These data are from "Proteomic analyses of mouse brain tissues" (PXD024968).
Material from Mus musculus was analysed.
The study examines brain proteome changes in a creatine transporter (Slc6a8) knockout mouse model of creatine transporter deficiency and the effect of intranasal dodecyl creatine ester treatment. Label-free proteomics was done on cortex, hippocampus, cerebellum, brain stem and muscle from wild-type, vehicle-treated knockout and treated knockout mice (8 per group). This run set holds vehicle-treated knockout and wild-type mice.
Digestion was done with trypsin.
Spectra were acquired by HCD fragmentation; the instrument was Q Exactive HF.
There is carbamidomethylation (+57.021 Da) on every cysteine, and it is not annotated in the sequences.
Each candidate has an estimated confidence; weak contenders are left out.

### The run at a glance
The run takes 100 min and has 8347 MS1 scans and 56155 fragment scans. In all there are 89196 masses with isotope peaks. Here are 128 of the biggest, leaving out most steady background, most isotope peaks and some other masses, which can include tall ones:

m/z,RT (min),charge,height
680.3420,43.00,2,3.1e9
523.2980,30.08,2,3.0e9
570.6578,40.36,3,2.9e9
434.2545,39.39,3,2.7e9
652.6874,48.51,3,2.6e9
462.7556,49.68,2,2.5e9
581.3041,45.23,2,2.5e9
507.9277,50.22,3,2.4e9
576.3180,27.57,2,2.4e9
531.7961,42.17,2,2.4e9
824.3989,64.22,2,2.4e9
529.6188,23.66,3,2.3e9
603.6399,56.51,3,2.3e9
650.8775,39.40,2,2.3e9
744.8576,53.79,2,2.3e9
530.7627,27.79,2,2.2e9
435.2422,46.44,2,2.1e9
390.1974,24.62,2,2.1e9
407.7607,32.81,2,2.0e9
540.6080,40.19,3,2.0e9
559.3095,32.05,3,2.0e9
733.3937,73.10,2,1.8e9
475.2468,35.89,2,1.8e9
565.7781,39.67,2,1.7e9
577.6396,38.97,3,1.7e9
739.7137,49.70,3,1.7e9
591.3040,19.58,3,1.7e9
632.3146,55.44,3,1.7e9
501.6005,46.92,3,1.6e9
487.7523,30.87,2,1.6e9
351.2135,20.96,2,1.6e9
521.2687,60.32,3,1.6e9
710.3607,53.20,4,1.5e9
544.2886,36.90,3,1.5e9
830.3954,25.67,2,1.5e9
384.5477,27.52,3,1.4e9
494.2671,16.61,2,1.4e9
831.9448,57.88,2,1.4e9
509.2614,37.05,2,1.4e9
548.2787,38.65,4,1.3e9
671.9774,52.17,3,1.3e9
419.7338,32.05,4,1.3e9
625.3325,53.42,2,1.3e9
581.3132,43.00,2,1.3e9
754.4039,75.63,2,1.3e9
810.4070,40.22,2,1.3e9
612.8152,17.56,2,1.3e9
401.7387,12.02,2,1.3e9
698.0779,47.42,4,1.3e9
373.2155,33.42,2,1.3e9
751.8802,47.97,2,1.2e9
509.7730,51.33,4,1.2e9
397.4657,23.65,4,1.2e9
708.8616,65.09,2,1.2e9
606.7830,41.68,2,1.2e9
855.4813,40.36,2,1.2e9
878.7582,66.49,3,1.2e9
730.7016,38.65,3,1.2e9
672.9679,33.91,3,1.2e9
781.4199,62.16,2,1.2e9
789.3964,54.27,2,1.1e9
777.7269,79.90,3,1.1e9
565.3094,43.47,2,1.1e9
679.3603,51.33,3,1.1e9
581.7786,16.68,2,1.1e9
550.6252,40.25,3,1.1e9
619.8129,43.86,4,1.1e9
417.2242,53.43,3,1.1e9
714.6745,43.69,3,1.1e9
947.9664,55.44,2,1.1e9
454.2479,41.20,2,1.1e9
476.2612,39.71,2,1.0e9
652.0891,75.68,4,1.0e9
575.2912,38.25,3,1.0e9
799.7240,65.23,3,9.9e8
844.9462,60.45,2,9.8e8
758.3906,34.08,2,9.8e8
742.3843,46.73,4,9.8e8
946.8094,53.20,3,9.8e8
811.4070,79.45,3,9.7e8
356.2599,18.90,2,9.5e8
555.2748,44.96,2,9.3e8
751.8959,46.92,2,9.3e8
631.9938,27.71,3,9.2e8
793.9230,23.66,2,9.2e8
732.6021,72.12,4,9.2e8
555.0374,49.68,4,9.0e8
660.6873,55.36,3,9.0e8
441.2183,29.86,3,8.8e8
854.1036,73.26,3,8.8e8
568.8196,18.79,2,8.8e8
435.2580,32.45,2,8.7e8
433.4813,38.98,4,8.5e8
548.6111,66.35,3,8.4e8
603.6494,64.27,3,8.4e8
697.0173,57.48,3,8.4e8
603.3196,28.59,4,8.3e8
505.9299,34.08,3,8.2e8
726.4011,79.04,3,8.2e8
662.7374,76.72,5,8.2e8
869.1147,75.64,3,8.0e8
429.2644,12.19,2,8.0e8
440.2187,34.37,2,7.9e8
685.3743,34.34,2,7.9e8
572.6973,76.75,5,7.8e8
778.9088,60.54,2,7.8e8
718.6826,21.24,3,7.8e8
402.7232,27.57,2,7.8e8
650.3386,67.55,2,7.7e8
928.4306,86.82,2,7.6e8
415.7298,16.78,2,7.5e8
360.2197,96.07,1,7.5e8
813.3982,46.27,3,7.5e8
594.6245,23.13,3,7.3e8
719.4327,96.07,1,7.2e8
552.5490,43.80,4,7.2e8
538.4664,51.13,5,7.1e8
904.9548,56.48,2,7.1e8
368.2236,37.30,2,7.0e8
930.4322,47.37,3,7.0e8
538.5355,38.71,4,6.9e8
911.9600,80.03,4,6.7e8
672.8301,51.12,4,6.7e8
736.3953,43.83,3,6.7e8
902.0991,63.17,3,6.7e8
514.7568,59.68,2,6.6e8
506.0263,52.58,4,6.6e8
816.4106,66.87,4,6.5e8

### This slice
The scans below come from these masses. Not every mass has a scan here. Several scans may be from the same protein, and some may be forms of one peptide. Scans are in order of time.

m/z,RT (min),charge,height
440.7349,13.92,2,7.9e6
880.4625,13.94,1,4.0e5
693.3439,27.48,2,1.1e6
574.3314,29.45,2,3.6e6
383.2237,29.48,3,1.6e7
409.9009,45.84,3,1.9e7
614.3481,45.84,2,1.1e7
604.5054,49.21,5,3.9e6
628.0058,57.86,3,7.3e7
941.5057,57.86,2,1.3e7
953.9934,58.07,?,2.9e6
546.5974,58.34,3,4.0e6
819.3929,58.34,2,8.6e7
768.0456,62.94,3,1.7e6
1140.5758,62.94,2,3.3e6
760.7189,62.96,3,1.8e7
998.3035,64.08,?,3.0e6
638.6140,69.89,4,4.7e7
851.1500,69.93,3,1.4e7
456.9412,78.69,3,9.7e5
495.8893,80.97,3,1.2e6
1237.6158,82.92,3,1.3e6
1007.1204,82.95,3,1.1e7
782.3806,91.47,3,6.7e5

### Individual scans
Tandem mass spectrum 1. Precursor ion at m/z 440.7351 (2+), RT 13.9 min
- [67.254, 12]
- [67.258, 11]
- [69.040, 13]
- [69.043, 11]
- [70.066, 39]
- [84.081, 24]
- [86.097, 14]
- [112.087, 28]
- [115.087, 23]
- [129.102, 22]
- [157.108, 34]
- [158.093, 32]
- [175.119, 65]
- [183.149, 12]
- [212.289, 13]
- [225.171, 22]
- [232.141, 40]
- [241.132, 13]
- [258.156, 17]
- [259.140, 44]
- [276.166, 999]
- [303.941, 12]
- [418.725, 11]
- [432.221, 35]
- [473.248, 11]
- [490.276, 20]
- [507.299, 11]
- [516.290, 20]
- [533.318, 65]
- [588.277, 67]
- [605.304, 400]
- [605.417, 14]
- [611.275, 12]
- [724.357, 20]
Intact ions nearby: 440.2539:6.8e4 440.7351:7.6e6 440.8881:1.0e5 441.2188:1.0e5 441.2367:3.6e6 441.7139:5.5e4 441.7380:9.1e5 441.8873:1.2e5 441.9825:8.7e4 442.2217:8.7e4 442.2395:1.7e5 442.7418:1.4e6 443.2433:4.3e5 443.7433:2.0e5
Identified fragments: 175.119 y1 +R, 276.166 y2 +T, 611.275 y5 +GYD, 724.357 y6 +L, 490.276 b4, 605.304 b5 +D, 157.108 y1-H2O, 158.093 y1-NH3, 258.156 y2-H2O, 259.140 y2-NH3, 473.248 b4-NH3, 588.277 b5-NH3, 432.221 p-NH3 2+, 86.097 L/I immonium, 112.087 R-NH3 immonium
Best match: RLGYDTR [near certain, 99%]
From: ATP-dependent 6-phosphofructokinase, muscle type (Pfkm, P47857)

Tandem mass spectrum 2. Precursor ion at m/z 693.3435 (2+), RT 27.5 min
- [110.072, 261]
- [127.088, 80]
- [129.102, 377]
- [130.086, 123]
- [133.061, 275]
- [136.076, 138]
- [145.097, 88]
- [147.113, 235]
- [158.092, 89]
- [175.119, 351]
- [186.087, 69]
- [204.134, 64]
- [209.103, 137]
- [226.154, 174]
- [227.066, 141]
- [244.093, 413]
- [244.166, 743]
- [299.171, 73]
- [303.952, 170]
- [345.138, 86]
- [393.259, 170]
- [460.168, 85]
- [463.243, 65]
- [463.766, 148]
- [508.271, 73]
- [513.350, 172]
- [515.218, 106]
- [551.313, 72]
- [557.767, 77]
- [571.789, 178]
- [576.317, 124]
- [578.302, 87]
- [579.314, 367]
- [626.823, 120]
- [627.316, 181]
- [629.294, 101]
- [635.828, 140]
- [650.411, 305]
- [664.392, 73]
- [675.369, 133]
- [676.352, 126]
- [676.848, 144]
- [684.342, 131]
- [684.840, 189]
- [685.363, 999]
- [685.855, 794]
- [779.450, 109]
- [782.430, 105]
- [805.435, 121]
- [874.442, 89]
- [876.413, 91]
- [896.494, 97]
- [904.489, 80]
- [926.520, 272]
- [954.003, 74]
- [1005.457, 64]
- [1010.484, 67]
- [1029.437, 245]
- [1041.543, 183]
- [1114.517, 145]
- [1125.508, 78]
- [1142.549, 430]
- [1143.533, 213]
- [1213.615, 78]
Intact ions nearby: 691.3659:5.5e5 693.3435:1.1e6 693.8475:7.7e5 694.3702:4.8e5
Identified fragments: 147.113 y1 +K, 244.166 y2 +P, 513.350 y4 +RI, 650.411 y5 +H, 779.450 y6 +E, 926.520 y7 +F, 463.766 y7 2+, 1041.543 y8 +D, 635.828 y10 2+ +QT, 244.093 b2 +DQ, 345.138 b3 +T, 460.168 b4 +D, 1029.437 b8, 515.218 b8 2+, 129.102 y1-H2O, 130.086 y1-NH3, 226.154 y2-H2O, 626.823 y10-H2O 2+, 627.316 y10-NH3 2+, 227.066 b2-NH3, 1125.508 b9-NH3, 684.342 p-H2O 2+, 684.840 p-NH3 2+, 110.072 H immonium
Best match: DQTDFEHRIPK [near certain, 99%]
From: ATP-dependent 6-phosphofructokinase, muscle type (Pfkm, P47857)

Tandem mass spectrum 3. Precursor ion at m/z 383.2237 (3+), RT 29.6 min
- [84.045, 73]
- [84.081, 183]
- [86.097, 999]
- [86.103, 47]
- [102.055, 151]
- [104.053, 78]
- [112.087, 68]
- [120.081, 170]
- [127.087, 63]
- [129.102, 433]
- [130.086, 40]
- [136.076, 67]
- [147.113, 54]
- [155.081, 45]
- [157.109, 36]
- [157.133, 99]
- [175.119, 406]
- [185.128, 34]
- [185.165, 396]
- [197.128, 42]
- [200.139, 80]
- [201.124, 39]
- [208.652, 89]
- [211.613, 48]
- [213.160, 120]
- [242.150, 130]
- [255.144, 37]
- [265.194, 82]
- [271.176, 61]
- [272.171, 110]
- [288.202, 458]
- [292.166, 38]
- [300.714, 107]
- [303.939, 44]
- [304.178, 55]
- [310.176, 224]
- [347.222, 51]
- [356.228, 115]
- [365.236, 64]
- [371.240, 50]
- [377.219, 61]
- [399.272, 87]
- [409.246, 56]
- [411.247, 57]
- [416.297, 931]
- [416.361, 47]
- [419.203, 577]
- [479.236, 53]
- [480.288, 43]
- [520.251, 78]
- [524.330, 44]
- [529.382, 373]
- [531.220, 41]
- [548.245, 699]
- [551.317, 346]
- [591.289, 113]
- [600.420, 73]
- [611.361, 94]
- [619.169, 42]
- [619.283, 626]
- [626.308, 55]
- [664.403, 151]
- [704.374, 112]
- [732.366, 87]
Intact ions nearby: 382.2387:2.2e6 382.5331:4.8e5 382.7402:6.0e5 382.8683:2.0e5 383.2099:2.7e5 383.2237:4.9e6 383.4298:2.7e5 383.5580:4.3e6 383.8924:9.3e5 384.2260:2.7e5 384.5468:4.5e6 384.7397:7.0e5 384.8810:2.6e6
Identified fragments: 175.119 y1 +R, 288.202 y2 +L, 416.297 y3 +K, 208.652 y3 2+, 529.382 y4 +I, 265.194 y4 2+, 600.420 y5 +A, 300.714 y5 2+, 365.236 y6 2+ +E, 304.178 b2 +RF, 419.203 b3 +D, 548.245 b4 +E, 619.283 b5 +A, 732.366 b6 +I, 157.109 y1-H2O, 271.176 y2-NH3, 399.272 y3-NH3, 200.139 y3-NH3 2+, 356.228 y6-H2O 2+, 531.220 b4-NH3, 520.251 a4, 591.289 a5, 704.374 a6, 377.219 p-H2O 3+, 157.133 internal AI-CO, 185.128 internal AI, 84.045 E-H2O immonium, 84.081 K-NH3 immonium, 86.097 L/I immonium, 102.055 E immonium, 112.087 R-NH3 immonium, 120.081 F immonium
Best match: RFDEAIKLR [near certain, 99%]
From: ATP-dependent 6-phosphofructokinase, muscle type (Pfkm, P47857)

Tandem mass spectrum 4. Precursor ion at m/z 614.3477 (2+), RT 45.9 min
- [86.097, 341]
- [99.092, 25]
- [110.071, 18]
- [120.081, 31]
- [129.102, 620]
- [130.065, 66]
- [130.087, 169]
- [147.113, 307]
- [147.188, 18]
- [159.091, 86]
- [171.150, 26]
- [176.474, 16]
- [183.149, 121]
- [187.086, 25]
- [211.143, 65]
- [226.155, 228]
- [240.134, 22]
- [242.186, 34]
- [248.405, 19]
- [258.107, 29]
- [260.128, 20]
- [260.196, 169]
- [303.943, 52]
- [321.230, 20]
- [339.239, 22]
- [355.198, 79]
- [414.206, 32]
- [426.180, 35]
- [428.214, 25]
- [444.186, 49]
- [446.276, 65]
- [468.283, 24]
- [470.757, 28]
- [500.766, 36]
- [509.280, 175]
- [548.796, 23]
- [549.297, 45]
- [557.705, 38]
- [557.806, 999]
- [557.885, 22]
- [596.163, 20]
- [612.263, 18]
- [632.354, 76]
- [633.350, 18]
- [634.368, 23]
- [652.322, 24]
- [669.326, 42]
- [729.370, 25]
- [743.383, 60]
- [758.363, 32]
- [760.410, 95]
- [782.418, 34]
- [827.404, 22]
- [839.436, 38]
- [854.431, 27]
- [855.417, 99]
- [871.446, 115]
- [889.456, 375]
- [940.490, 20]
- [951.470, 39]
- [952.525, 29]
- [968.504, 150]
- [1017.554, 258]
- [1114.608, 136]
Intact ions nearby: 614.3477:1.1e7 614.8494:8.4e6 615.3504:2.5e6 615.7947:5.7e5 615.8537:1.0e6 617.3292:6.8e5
Identified fragments: 147.113 y1 +K, 260.196 y2 +L, 446.276 y3 +W, 632.354 y4 +W, 760.410 y5 +Q, 889.456 y6 +E, 1017.554 y7 +K, 509.280 y7 2+, 1114.608 y8 +P, 557.806 y8 2+, 211.143 b2 +IP, 339.239 b3 +K, 468.283 b4 +E, 782.418 b6 +QW, 968.504 b7 +W, 129.102 y1-H2O, 130.087 y1-NH3, 242.186 y2-H2O, 743.383 y5-NH3, 871.446 y6-H2O, 500.766 y7-NH3 2+, 548.796 y8-H2O 2+, 549.297 y8-NH3 2+, 321.230 b3-H2O, 951.470 b7-NH3, 183.149 a2, 226.155 internal PK, 258.107 internal EQ, 355.198 internal PKE, 426.180 internal EQW-H2O, 444.186 internal EQW, 855.417 internal PKEQWW, 86.097 L/I immonium, 159.091 W immonium
Best match: IPKEQWWLK [near certain, 99%]
From: ATP-dependent 6-phosphofructokinase, muscle type (Pfkm, P47857) (or a close relative)

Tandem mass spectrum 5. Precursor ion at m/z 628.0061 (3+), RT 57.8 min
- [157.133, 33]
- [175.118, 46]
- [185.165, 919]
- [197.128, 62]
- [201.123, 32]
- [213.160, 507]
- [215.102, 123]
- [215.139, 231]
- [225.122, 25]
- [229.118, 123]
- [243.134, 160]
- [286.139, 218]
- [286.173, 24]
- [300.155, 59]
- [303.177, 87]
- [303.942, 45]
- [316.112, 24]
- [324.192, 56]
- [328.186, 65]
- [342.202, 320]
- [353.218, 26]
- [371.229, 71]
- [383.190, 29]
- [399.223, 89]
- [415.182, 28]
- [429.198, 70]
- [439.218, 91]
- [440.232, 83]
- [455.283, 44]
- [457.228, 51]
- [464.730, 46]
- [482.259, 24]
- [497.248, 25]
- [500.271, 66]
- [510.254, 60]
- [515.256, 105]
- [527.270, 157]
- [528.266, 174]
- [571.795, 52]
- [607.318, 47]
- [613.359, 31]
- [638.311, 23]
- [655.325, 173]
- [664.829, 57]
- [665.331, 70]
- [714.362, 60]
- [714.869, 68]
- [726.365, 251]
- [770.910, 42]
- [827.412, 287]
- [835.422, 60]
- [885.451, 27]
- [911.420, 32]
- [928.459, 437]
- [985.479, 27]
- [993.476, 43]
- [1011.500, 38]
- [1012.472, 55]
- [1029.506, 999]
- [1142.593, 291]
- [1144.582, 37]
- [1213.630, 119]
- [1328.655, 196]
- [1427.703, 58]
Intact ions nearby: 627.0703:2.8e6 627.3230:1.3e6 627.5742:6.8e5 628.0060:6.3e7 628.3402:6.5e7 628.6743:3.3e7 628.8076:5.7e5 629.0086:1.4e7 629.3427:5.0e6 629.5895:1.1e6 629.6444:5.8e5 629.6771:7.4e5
Identified fragments: 175.118 y1 +R, 303.177 y2 +Q, 440.232 y3 +H, 527.270 y4 +S, 655.325 y5 +Q, 726.365 y6 +A, 827.412 y7 +T, 928.459 y8 +T, 464.730 y8 2+, 1029.506 y9 +T, 515.256 y9 2+, 1142.593 y10 +I, 571.795 y10 2+, 1213.630 y11 +A, 607.318 y11 2+, 1328.655 y12 +D, 664.829 y12 2+, 1427.703 y13 +V, 714.362 y13 2+, 770.910 y14 2+ +I, 835.422 y15 2+ +E, 213.160 b2 +IV, 342.202 b3 +E, 455.283 b4 +I, 911.420 y8-NH3, 1011.500 y9-H2O, 1012.472 y9-NH3, 324.192 b3-H2O, 185.165 a2, 197.128 internal IT-H2O, 201.123 internal VE-CO, 215.102 internal VD, 215.139 internal IT, 225.122 internal EI-H2O, 229.118 internal VE, 243.134 internal EI, 286.139 internal VDA, 300.155 internal DAI, 328.186 internal IVD, 399.223 internal IVDA, 457.228 internal EIVD, 665.331 y12 2+ 13C, 714.869 y13 2+ 13C
Best match: IVEIVDAITTTAQSHQR [near certain, 99%]
From: ATP-dependent 6-phosphofructokinase, muscle type (Pfkm, P47857)

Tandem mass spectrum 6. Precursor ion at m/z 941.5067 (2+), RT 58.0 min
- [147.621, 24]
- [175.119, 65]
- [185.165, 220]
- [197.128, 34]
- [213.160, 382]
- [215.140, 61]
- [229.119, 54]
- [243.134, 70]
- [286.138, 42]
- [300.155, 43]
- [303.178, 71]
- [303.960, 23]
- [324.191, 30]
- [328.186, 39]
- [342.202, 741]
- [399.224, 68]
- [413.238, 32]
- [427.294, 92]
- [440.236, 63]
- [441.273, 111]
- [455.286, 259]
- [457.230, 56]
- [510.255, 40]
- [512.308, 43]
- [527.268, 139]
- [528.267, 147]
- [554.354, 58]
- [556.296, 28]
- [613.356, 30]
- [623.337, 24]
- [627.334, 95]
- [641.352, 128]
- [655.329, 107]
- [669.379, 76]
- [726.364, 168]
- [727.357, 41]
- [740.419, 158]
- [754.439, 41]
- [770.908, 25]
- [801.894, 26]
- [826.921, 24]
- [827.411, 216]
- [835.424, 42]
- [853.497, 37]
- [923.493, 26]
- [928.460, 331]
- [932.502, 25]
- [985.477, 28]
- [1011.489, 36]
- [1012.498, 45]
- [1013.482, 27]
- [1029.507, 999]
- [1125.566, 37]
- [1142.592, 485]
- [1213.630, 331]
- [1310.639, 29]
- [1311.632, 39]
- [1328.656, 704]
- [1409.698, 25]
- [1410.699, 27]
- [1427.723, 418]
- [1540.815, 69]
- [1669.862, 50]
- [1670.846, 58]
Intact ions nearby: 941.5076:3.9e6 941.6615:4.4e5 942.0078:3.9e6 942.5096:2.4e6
The same neutral mass as scan 5, in a different charge state and at about the same time. Recurring here: that scan's y8, y9, y10, y11, y12, y13, y14 2+ and y15 2+.
Identified fragments: 175.119 y1 +R, 303.178 y2 +Q, 440.236 y3 +H, 527.268 y4 +S, 655.329 y5 +Q, 726.364 y6 +A, 827.411 y7 +T, 928.460 y8 +T, 1029.507 y9 +T, 1142.592 y10 +I, 1213.630 y11 +A, 1328.656 y12 +D, 1427.723 y13 +V, 1540.815 y14 +I, 770.908 y14 2+, 1669.862 y15 +E, 835.424 y15 2+, 213.160 b2 +IV, 342.202 b3 +E, 455.286 b4 +I, 554.354 b5 +V, 669.379 b6 +D, 740.419 b7 +A, 853.497 b8 +I, 1011.489 y9-H2O, 1125.566 y10-NH3, 1310.639 y12-H2O, 1311.632 y12-NH3, 1410.699 y13-NH3, 826.921 y15-NH3 2+, 324.191 b3-H2O, 185.165 a2, 427.294 a4, 932.502 p-H2O 2+, 197.128 internal IT-H2O, 215.140 internal IT, 229.119 internal VE, 243.134 internal EI, 286.138 internal VDA, 300.155 internal DAI, 328.186 internal IVD, 399.224 internal IVDA, 441.273 internal VEIV, 457.230 internal EIVD, 1012.498 y9-H2O 13C
Best match: IVEIVDAITTTAQSHQR [near certain, 99%]
From: ATP-dependent 6-phosphofructokinase, muscle type (Pfkm, P47857)

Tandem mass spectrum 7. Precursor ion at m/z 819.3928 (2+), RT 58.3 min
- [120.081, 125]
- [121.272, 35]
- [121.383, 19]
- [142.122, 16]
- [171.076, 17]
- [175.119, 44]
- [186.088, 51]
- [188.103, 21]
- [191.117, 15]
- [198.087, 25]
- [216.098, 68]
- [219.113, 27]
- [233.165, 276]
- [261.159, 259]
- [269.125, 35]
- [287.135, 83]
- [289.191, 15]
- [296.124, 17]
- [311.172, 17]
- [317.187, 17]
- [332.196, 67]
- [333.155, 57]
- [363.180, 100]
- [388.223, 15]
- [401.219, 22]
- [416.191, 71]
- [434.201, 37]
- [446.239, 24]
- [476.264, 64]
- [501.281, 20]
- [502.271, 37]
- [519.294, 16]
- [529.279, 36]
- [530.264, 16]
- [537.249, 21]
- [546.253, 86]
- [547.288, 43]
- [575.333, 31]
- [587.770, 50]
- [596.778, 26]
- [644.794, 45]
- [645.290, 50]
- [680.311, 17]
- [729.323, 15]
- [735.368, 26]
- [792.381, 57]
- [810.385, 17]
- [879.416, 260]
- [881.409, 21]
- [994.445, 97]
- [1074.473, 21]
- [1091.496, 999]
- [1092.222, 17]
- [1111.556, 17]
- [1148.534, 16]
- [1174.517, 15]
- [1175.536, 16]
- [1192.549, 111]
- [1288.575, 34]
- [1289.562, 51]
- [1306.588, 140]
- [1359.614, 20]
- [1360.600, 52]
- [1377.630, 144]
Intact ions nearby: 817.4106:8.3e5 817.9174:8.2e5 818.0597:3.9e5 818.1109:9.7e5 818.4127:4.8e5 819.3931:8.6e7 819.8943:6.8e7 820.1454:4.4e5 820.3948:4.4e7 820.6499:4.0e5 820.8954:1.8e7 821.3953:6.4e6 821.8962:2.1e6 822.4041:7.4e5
Identified fragments: 175.119 y1 +R, 363.180 y3 +GM, 476.264 y4 +L, 575.333 y5 +V, 735.368 y6 +C, 792.381 y7 +G, 879.416 y8 +S, 994.445 y9 +D, 1091.496 y10 +P, 546.253 y10 2+, 1192.549 y11 +T, 596.778 y11 2+, 1306.588 y12 +N, 1377.630 y13 +A, 261.159 b2 +IF, 332.196 b3 +A, 446.239 b4 +N, 547.288 b5 +T, 1074.473 y10-NH3, 537.249 y10-H2O 2+, 587.770 y11-H2O 2+, 1288.575 y12-H2O, 1289.562 y12-NH3, 644.794 y12-H2O 2+, 645.290 y12-NH3 2+, 1359.614 y13-H2O, 1360.600 y13-NH3, 680.311 y13-H2O 2+, 529.279 b5-H2O, 530.264 b5-NH3, 233.165 a2, 519.294 a5, 810.385 p-H2O 2+, 186.088 internal AN, 188.103 internal NT-CO, 191.117 internal FA-CO, 198.087 internal NT-H2O, 216.098 internal NT, 219.113 internal FA, 269.125 internal ANT-H2O, 287.135 internal ANT, 333.155 internal FAN, 401.219 internal VLGM, 434.201 internal FANT, 120.081 F immonium
Best match: IFANTPDSGCVLGMR [near certain, 99%]
From: ATP-dependent 6-phosphofructokinase, muscle type (Pfkm, P47857)

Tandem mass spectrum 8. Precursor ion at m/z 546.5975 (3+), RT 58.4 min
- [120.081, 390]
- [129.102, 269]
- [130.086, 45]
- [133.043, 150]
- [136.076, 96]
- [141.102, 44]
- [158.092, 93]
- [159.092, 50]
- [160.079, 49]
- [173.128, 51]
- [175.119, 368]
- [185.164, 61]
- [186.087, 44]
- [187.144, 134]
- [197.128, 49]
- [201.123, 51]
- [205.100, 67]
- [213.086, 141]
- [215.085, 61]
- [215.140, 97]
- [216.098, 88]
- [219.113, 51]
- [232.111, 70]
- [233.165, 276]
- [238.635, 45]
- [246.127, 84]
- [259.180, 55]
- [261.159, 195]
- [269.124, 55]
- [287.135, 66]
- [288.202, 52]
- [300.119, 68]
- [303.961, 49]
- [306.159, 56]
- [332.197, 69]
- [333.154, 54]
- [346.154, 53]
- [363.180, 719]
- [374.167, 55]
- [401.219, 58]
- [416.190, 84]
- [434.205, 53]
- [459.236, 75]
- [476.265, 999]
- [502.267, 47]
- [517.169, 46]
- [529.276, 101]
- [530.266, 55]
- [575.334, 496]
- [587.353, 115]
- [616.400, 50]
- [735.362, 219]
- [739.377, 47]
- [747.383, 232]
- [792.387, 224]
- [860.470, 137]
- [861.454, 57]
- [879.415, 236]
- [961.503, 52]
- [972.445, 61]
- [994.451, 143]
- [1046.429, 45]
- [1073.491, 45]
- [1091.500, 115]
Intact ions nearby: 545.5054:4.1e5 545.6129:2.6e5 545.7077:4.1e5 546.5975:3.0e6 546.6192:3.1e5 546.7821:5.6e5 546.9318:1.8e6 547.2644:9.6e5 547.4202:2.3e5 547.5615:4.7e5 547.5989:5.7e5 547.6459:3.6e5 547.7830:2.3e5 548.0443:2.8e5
Same neutral mass as scan 7, in a different charge state and at about the same time. Recurring here: scan 7's y3, y4, y5, y6, y7, y8, y9 and y10.
Identified fragments: 175.119 y1 +R, 306.159 y2 +M, 363.180 y3 +G, 476.265 y4 +L, 238.635 y4 2+, 575.334 y5 +V, 735.362 y6 +C, 792.387 y7 +G, 879.415 y8 +S, 994.451 y9 +D, 1091.500 y10 +P, 261.159 b2 +IF, 332.197 b3 +A, 158.092 y1-NH3, 346.154 y3-NH3, 459.236 y4-NH3, 1073.491 y10-H2O, 529.276 b5-H2O, 530.266 b5-NH3, 1046.429 b10-NH3, 233.165 a2, 186.087 internal AN, 213.086 internal PD, 216.098 internal NT, 219.113 internal FA, 269.124 internal ANT-H2O, 287.135 internal ANT, 300.119 internal PDS, 333.154 internal FAN, 401.219 internal VLGM, 434.205 internal FANT, 517.169 internal PDSGC, 120.081 F immonium, 133.043 C(cam) immonium
Best match: IFANTPDSGCVLGMR [near certain, 99%]
From: ATP-dependent 6-phosphofructokinase, muscle type (Pfkm, P47857)

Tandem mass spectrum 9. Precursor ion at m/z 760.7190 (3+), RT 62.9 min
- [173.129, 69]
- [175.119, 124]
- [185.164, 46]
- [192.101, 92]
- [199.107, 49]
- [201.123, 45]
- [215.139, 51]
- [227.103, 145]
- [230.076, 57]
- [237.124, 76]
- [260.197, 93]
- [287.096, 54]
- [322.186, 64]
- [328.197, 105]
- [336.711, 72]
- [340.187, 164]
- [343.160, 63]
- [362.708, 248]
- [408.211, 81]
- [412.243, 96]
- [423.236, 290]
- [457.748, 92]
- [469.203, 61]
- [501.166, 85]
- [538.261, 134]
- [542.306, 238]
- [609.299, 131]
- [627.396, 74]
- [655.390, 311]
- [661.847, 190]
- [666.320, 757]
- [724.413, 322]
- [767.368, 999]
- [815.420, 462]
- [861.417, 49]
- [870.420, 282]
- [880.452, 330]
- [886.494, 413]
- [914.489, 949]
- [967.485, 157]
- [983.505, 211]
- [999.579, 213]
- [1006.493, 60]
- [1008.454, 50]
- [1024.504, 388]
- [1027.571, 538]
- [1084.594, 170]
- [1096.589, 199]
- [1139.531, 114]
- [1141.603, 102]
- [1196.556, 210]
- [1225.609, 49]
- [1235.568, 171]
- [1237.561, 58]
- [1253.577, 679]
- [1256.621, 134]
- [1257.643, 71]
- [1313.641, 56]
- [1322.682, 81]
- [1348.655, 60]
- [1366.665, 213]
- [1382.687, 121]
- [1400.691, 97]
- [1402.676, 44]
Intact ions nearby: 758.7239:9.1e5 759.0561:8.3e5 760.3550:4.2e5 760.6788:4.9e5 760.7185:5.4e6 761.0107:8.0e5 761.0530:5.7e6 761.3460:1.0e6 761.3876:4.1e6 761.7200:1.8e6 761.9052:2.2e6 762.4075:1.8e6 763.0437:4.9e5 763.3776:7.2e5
Identified fragments: 175.119 y1 +R, 322.186 y2 +F, 423.236 y3 +T, 538.261 y4 +D, 609.299 y5 +A, 666.320 y6 +G, 767.368 y7 +T, 880.452 y8 +L, 967.485 y9 +S, 1024.504 y10 +G, 1139.531 y11 +D, 1196.556 y12 +G, 1253.577 y13 +G, 1366.665 y14 +I, 542.306 b5, 655.390 b6 +L, 328.197 b6 2+, 815.420 b7 +C, 408.211 b7 2+, 914.489 b8 +V, 457.748 b8 2+, 1027.571 b9 +I, 1084.594 b10 +G, 1400.691 b14, 1006.493 y10-H2O, 1235.568 y13-H2O, 1348.655 y14-H2O, 861.417 y17-NH3 2+, 1382.687 b14-H2O, 627.396 a6, 886.494 a8, 999.579 a9, 173.129 internal SL-CO, 201.123 internal SL, 215.139 internal IT, 230.076 internal GGD, 287.096 internal GGDG, 343.160 internal IGGD
Best match: RGITNLCVIGGDGSLTGADTFR [near certain, 99%]
From: ATP-dependent 6-phosphofructokinase, muscle type (Pfkm, P47857)

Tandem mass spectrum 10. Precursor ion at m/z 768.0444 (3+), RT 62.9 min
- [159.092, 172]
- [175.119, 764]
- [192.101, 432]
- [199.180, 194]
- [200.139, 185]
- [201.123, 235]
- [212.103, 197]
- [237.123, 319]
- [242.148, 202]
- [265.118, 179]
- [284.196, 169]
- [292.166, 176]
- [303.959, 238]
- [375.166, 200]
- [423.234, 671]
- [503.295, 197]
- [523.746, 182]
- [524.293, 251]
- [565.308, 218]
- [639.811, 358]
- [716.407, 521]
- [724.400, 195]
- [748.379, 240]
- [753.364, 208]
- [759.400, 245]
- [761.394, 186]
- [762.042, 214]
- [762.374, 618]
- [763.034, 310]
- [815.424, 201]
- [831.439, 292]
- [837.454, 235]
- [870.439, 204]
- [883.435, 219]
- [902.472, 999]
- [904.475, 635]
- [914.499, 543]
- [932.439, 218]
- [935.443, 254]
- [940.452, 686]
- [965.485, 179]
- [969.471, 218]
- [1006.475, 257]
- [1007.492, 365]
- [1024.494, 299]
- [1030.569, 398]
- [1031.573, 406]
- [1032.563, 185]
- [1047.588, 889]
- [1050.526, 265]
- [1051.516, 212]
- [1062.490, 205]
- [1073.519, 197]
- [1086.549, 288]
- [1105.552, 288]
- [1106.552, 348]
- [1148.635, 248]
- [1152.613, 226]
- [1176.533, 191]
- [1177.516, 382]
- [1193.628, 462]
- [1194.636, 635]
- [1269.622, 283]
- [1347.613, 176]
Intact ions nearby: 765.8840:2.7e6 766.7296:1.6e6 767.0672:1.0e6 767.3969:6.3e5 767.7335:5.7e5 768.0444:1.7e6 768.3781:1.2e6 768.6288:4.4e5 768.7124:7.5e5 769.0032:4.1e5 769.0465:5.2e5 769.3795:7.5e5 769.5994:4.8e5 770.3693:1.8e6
Identified fragments: 175.119 y1 +R, 423.234 y3 +TF, 1024.494 y10, 1073.519 y21 2+, 815.424 b7, 914.499 b8 +V, 639.811 b12 2+, 940.452 b19 2+, 1006.475 y10-H2O, 1007.492 y10-NH3, 524.293 b5-H2O, 762.042 p-H2O 3+, 762.374 p-NH3 3+
Best match: RGITNLCVIGGDGSLTGADTFR with a sodium ion in place of a proton (+21.982 Da); the site is not settled [toss-up, 40%]; or something else [toss-up, 60%]
From: ATP-dependent 6-phosphofructokinase, muscle type (Pfkm, P47857), if the peptide is right

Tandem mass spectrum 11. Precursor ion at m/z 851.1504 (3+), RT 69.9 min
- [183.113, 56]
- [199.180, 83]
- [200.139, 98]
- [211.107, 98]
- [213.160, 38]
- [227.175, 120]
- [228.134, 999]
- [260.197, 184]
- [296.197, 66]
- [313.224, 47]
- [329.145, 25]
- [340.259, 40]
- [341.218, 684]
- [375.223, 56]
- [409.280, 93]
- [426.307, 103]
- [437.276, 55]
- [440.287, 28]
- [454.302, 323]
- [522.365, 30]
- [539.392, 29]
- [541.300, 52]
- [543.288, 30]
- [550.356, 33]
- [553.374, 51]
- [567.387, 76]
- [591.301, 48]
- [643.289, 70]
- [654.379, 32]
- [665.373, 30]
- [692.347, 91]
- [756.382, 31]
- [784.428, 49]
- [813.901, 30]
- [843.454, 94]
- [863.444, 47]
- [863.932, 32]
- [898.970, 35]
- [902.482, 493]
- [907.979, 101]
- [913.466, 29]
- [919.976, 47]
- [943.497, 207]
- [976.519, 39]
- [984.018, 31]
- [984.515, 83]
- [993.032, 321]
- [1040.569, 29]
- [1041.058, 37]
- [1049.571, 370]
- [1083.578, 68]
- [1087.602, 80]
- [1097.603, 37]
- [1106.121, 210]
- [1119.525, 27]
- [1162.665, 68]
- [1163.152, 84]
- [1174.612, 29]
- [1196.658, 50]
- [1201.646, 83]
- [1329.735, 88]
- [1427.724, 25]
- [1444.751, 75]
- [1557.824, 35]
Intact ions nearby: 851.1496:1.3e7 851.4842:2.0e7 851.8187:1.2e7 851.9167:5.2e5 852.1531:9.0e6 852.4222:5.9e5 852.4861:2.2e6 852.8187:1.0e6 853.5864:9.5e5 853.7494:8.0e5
Identified fragments: 260.197 y2 +IK, 375.223 y3 +D, 591.301 y5 +SE, 692.347 y6 +T, 902.482 y8 +PI, 1087.602 y10 +GK, 1201.646 y11 +N, 1329.735 y12 +K, 665.373 y12 2+, 1444.751 y13 +D, 843.454 y16 2+ +GAI, 907.979 y17 2+ +E, 943.497 y18 2+ +A, 993.032 y19 2+ +V, 1049.571 y20 2+ +I, 1106.121 y21 2+ +I, 1162.665 y22 2+ +I, 228.134 b2 +LN, 341.218 b3 +I, 454.302 b4 +I, 567.387 b5 +I, 1427.724 y13-NH3, 898.970 y17-H2O 2+, 984.018 y19-H2O 2+, 984.515 y19-NH3 2+, 1040.569 y20-H2O 2+, 1041.058 y20-NH3 2+, 1097.603 y21-NH3 2+, 211.107 b2-NH3, 437.276 b4-NH3, 550.356 b5-NH3, 200.139 a2, 313.224 a3, 426.307 a4, 539.392 a5, 199.180 internal II-CO, 213.160 internal IV, 227.175 internal II, 329.145 internal AEGA, 340.259 internal III, 440.287 internal KPIT, 643.289 internal PITSED
Best match: LNIIIVAEGAIDKNGKPITSEDIK [near certain, 99%]
From: ATP-dependent 6-phosphofructokinase, muscle type (Pfkm, P47857)

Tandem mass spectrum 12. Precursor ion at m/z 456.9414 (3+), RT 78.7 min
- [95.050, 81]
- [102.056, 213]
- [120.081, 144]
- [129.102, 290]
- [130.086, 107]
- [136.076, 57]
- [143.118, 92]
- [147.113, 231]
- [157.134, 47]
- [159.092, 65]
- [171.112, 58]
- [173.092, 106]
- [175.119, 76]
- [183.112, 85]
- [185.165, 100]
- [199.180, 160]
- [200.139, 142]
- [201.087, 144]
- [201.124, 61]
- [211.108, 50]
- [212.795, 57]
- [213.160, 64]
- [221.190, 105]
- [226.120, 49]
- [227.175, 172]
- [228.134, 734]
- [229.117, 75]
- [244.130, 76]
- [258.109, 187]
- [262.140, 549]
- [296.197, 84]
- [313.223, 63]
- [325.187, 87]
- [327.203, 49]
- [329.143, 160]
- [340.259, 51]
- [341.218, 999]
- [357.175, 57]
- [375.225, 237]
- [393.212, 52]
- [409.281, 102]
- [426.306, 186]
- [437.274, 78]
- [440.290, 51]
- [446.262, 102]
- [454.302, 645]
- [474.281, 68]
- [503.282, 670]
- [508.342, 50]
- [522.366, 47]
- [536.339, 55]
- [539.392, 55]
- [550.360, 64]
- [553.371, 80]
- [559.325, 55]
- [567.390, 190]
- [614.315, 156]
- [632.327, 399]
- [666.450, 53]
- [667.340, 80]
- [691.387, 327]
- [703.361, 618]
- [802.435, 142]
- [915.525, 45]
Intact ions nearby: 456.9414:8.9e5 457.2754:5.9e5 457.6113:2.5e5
Compared with scan 11, this peptide measures about 1182.63 Da lighter. Shared peaks include scan 11's b2, b3, b4 and b5. Shifted by that mass: scan 11's y12 to 147.113 (y1 here).
Identified fragments: 147.113 y1 +K, 262.140 y2 +D, 375.225 y3 +I, 446.262 y4 +A, 503.282 y5 +G, 632.327 y6 +E, 703.361 y7 +A, 802.435 y8 +V, 915.525 y9 +I, 228.134 b2 +LN, 341.218 b3 +I, 454.302 b4 +I, 567.390 b5 +I, 666.450 b6 +V, 129.102 y1-H2O, 130.086 y1-NH3, 244.130 y2-H2O, 614.315 y6-H2O, 211.108 b2-NH3, 437.274 b4-NH3, 550.360 b5-NH3, 200.139 a2, 313.223 a3, 426.306 a4, 539.392 a5, 143.118 internal VA-CO, 171.112 internal VA, 173.092 internal AE-CO, 185.165 internal IV-CO, 199.180 internal II-CO, 201.087 internal AE, 201.124 internal ID-CO, 213.160 internal IV, 227.175 internal II, 229.117 internal ID, 258.109 internal AEG, 329.143 internal AEGA, 340.259 internal III, 357.175 internal VAEG, 102.056 E immonium
Best match: LNIIIVAEGAIDK [near certain, 99%]
From: ATP-dependent 6-phosphofructokinase, muscle type (Pfkm, P47857)

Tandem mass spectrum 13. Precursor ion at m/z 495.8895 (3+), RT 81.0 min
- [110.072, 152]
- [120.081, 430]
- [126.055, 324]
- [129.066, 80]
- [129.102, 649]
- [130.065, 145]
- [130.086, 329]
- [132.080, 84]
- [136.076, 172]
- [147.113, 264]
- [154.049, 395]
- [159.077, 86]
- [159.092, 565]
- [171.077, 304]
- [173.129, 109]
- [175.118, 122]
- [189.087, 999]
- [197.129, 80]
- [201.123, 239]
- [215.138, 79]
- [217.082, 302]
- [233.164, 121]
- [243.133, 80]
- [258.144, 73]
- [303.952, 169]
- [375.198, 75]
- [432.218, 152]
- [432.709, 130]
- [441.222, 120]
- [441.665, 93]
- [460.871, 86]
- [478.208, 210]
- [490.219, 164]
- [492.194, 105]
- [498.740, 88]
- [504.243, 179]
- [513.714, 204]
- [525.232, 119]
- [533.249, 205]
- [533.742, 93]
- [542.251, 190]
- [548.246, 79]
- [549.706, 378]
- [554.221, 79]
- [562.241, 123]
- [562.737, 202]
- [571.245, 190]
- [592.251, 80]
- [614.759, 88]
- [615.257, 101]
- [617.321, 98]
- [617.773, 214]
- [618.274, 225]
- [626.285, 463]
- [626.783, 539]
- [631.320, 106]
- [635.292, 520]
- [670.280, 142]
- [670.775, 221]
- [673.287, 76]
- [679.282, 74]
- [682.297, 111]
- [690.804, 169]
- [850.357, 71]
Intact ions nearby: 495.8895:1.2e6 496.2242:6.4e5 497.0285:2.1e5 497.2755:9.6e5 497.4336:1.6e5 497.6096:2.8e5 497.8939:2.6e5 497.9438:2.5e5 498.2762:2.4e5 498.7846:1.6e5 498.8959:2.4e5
Identified fragments: 147.113 y1 +K, 617.321 y5, 498.740 y8 2+ +D[Cation:Ca]LL, 542.251 y9 2+ +S, 635.292 y10 2+ +W, 217.082 b2 +SE, 129.102 y1-H2O, 130.086 y1-NH3, 258.144 y2-NH3, 533.249 y9-H2O 2+, 533.742 y9-NH3 2+, 626.285 y10-H2O 2+, 626.783 y10-NH3 2+, 690.804 y11-H2O 2+, 189.087 a2, 490.219 p-NH3 3+, 159.092 W immonium
Best match: SEWSDLLNDLQK + a calcium ion in place of two protons (+37.947 Da) (site open) [toss-up, 40%]; or something else [toss-up, 60%]
From: ATP-dependent 6-phosphofructokinase, muscle type (Pfkm, P47857), if the peptide is right

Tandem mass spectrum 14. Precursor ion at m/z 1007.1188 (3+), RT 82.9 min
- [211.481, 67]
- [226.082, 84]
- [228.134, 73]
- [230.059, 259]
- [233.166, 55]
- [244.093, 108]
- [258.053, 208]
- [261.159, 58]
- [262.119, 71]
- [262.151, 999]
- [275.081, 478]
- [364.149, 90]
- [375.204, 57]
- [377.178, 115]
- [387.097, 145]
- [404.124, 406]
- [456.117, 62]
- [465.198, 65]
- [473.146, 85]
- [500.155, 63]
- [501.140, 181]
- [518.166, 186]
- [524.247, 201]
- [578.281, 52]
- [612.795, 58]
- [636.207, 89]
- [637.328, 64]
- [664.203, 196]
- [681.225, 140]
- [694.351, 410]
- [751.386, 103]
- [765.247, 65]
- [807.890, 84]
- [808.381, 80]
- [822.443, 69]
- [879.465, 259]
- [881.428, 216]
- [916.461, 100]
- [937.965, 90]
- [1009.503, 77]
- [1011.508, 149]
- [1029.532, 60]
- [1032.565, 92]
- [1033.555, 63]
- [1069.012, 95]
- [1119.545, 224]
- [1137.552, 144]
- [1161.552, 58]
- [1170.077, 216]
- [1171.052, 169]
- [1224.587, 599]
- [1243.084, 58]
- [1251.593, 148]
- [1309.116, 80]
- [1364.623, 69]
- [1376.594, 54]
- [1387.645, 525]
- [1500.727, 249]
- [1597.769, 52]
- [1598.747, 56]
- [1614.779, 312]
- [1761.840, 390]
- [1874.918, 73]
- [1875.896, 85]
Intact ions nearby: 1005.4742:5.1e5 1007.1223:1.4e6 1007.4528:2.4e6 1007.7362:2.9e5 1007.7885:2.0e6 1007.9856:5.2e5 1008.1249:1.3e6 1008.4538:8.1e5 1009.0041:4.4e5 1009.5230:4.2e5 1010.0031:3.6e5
Identified fragments: 262.151 y2 +SR, 377.178 y3 +D, 524.247 y4 +F, 637.328 y5 +I, 694.351 y6 +G, 822.443 y7 +K, 879.465 y8 +G, 1137.552 y10 +EE, 1224.587 y11 +S, 612.795 y11 2+, 1387.645 y12 +Y, 1500.727 y13 +L, 1614.779 y14 +N, 807.890 y14 2+, 1761.840 y15 +F, 881.428 y15 2+, 1874.918 y16 +I, 937.965 y16 2+, 1011.508 y17 2+ +F, 1069.012 y18 2+ +D, 1119.545 y19 2+ +T, 1251.593 y21 2+ +YT, 275.081 b2 +CN, 404.124 b3 +E, 518.166 b4 +N, 681.225 b5 +Y, 1161.552 y20-NH3 2+, 1243.084 y21-NH3 2+, 1364.623 y23-NH3 2+, 258.053 b2-NH3, 387.097 b3-NH3, 500.155 b4-H2O, 501.140 b4-NH3, 664.203 b5-NH3, 765.247 b6-NH3, 226.082 internal NE-H2O, 228.134 internal NL, 233.166 internal FI-CO, 244.093 internal NE, 261.159 internal FI, 262.119 internal FN, 364.149 internal TDF, 375.204 internal IFN, 465.198 internal TTDF
Best match: CNENYTTDFIFNLYSEEGKGIFDSR [near certain, 99%]
From: ATP-dependent 6-phosphofructokinase, muscle type (Pfkm, P47857)

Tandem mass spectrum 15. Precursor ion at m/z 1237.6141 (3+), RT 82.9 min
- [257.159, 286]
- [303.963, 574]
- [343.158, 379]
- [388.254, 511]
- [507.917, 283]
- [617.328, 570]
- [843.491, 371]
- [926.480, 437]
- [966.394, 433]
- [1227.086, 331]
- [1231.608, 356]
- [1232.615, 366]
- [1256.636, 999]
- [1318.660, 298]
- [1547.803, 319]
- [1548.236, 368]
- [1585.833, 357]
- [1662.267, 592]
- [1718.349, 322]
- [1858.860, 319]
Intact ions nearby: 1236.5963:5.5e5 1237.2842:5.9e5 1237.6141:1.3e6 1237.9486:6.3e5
Identified fragments: 388.254 y3 +LQK, 617.328 y5 +ND, 843.491 y7 +LL, 1231.608 y10 +WSD, 926.480 y15 2+, 1227.086 y22 2+, 1256.636 b12, 257.159 y2-H2O, 343.158 internal LND, 1232.615 y10 13C
Best match: RGITNLCVIGGDGSLTGADTFRSEWSDLLNDLQK selected as M+2 [toss-up, 60%]; or something else [toss-up, 40%]
From: ATP-dependent 6-phosphofructokinase, muscle type (Pfkm, P47857), if the peptide is right

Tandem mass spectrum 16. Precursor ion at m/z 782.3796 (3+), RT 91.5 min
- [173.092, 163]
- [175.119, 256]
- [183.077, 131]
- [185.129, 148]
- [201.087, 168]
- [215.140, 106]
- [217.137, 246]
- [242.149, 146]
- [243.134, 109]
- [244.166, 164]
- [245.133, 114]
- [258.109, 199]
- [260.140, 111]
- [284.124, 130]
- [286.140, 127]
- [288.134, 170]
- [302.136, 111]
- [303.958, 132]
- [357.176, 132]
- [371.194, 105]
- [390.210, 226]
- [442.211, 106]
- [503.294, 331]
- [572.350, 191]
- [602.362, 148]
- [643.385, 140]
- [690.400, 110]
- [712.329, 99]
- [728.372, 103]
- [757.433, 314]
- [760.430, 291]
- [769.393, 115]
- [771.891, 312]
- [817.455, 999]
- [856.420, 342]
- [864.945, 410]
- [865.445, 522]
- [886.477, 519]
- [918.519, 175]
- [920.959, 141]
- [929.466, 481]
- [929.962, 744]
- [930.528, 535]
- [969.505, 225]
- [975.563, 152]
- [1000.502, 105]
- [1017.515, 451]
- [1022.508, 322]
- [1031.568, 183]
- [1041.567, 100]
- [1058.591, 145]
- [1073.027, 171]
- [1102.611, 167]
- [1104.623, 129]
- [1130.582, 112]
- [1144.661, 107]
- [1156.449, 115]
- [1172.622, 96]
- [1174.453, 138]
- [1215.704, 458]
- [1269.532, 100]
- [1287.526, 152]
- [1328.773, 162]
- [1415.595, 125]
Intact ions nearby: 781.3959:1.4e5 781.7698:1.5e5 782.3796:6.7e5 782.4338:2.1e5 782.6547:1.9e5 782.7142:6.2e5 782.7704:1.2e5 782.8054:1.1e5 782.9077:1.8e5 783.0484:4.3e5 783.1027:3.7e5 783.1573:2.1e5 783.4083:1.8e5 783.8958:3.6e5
Identified fragments: none made
Best match: unassigned

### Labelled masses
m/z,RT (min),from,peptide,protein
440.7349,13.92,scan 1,RLGYDTR,Pfkm
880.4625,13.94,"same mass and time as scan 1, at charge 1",RLGYDTR,Pfkm
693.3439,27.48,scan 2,DQTDFEHRIPK,Pfkm
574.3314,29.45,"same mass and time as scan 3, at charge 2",RFDEAIKLR,Pfkm
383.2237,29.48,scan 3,RFDEAIKLR,Pfkm
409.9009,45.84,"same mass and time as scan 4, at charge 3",IPKEQWWLK,Pfkm (or a close relative)
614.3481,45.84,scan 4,IPKEQWWLK,Pfkm (or a close relative)
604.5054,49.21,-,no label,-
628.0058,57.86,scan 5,IVEIVDAITTTAQSHQR,Pfkm
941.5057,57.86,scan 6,IVEIVDAITTTAQSHQR,Pfkm
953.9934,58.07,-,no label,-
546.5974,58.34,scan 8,IFANTPDSGCVLGMR,Pfkm
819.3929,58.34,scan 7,IFANTPDSGCVLGMR,Pfkm
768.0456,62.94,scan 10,"RGITNLCVIGGDGSLTGADTFR and a sodium ion in place of a proton (+21.982 Da), position not fixed by the fragments (only a guess)","Pfkm, if the peptide is right"
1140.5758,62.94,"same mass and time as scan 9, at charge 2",RGITNLCVIGGDGSLTGADTFR,Pfkm
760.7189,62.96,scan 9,RGITNLCVIGGDGSLTGADTFR,Pfkm
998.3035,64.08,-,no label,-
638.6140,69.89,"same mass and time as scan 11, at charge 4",LNIIIVAEGAIDKNGKPITSEDIK,Pfkm
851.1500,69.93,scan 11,LNIIIVAEGAIDKNGKPITSEDIK,Pfkm
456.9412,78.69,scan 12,LNIIIVAEGAIDK,Pfkm
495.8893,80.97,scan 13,"SEWSDLLNDLQK and a calcium ion in place of two protons (+37.947 Da), position not fixed by the fragments (only a guess)","Pfkm, if the peptide is right"
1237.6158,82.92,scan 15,RGITNLCVIGGDGSLTGADTFRSEWSDLLNDLQK selected as M+2 (uncertain),"Pfkm, if the peptide is right"
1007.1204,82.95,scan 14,CNENYTTDFIFNLYSEEGKGIFDSR,Pfkm
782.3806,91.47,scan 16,no label,-

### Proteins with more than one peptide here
- Scans 1, 2, 3, 4, 5, 6, 7, 8, 9, 11, 12 and 14: 10 peptides of ATP-dependent 6-phosphofructokinase, muscle type (Pfkm, P47857). These scans cover residues 108-129, 185-201, 257-280, 286-292, 366-374, 631-655, 700-714 and 728-744 of its 780 residues. 1 of the peptides could also come from a close relative. Scans 10, 13 and 15 may belong here too.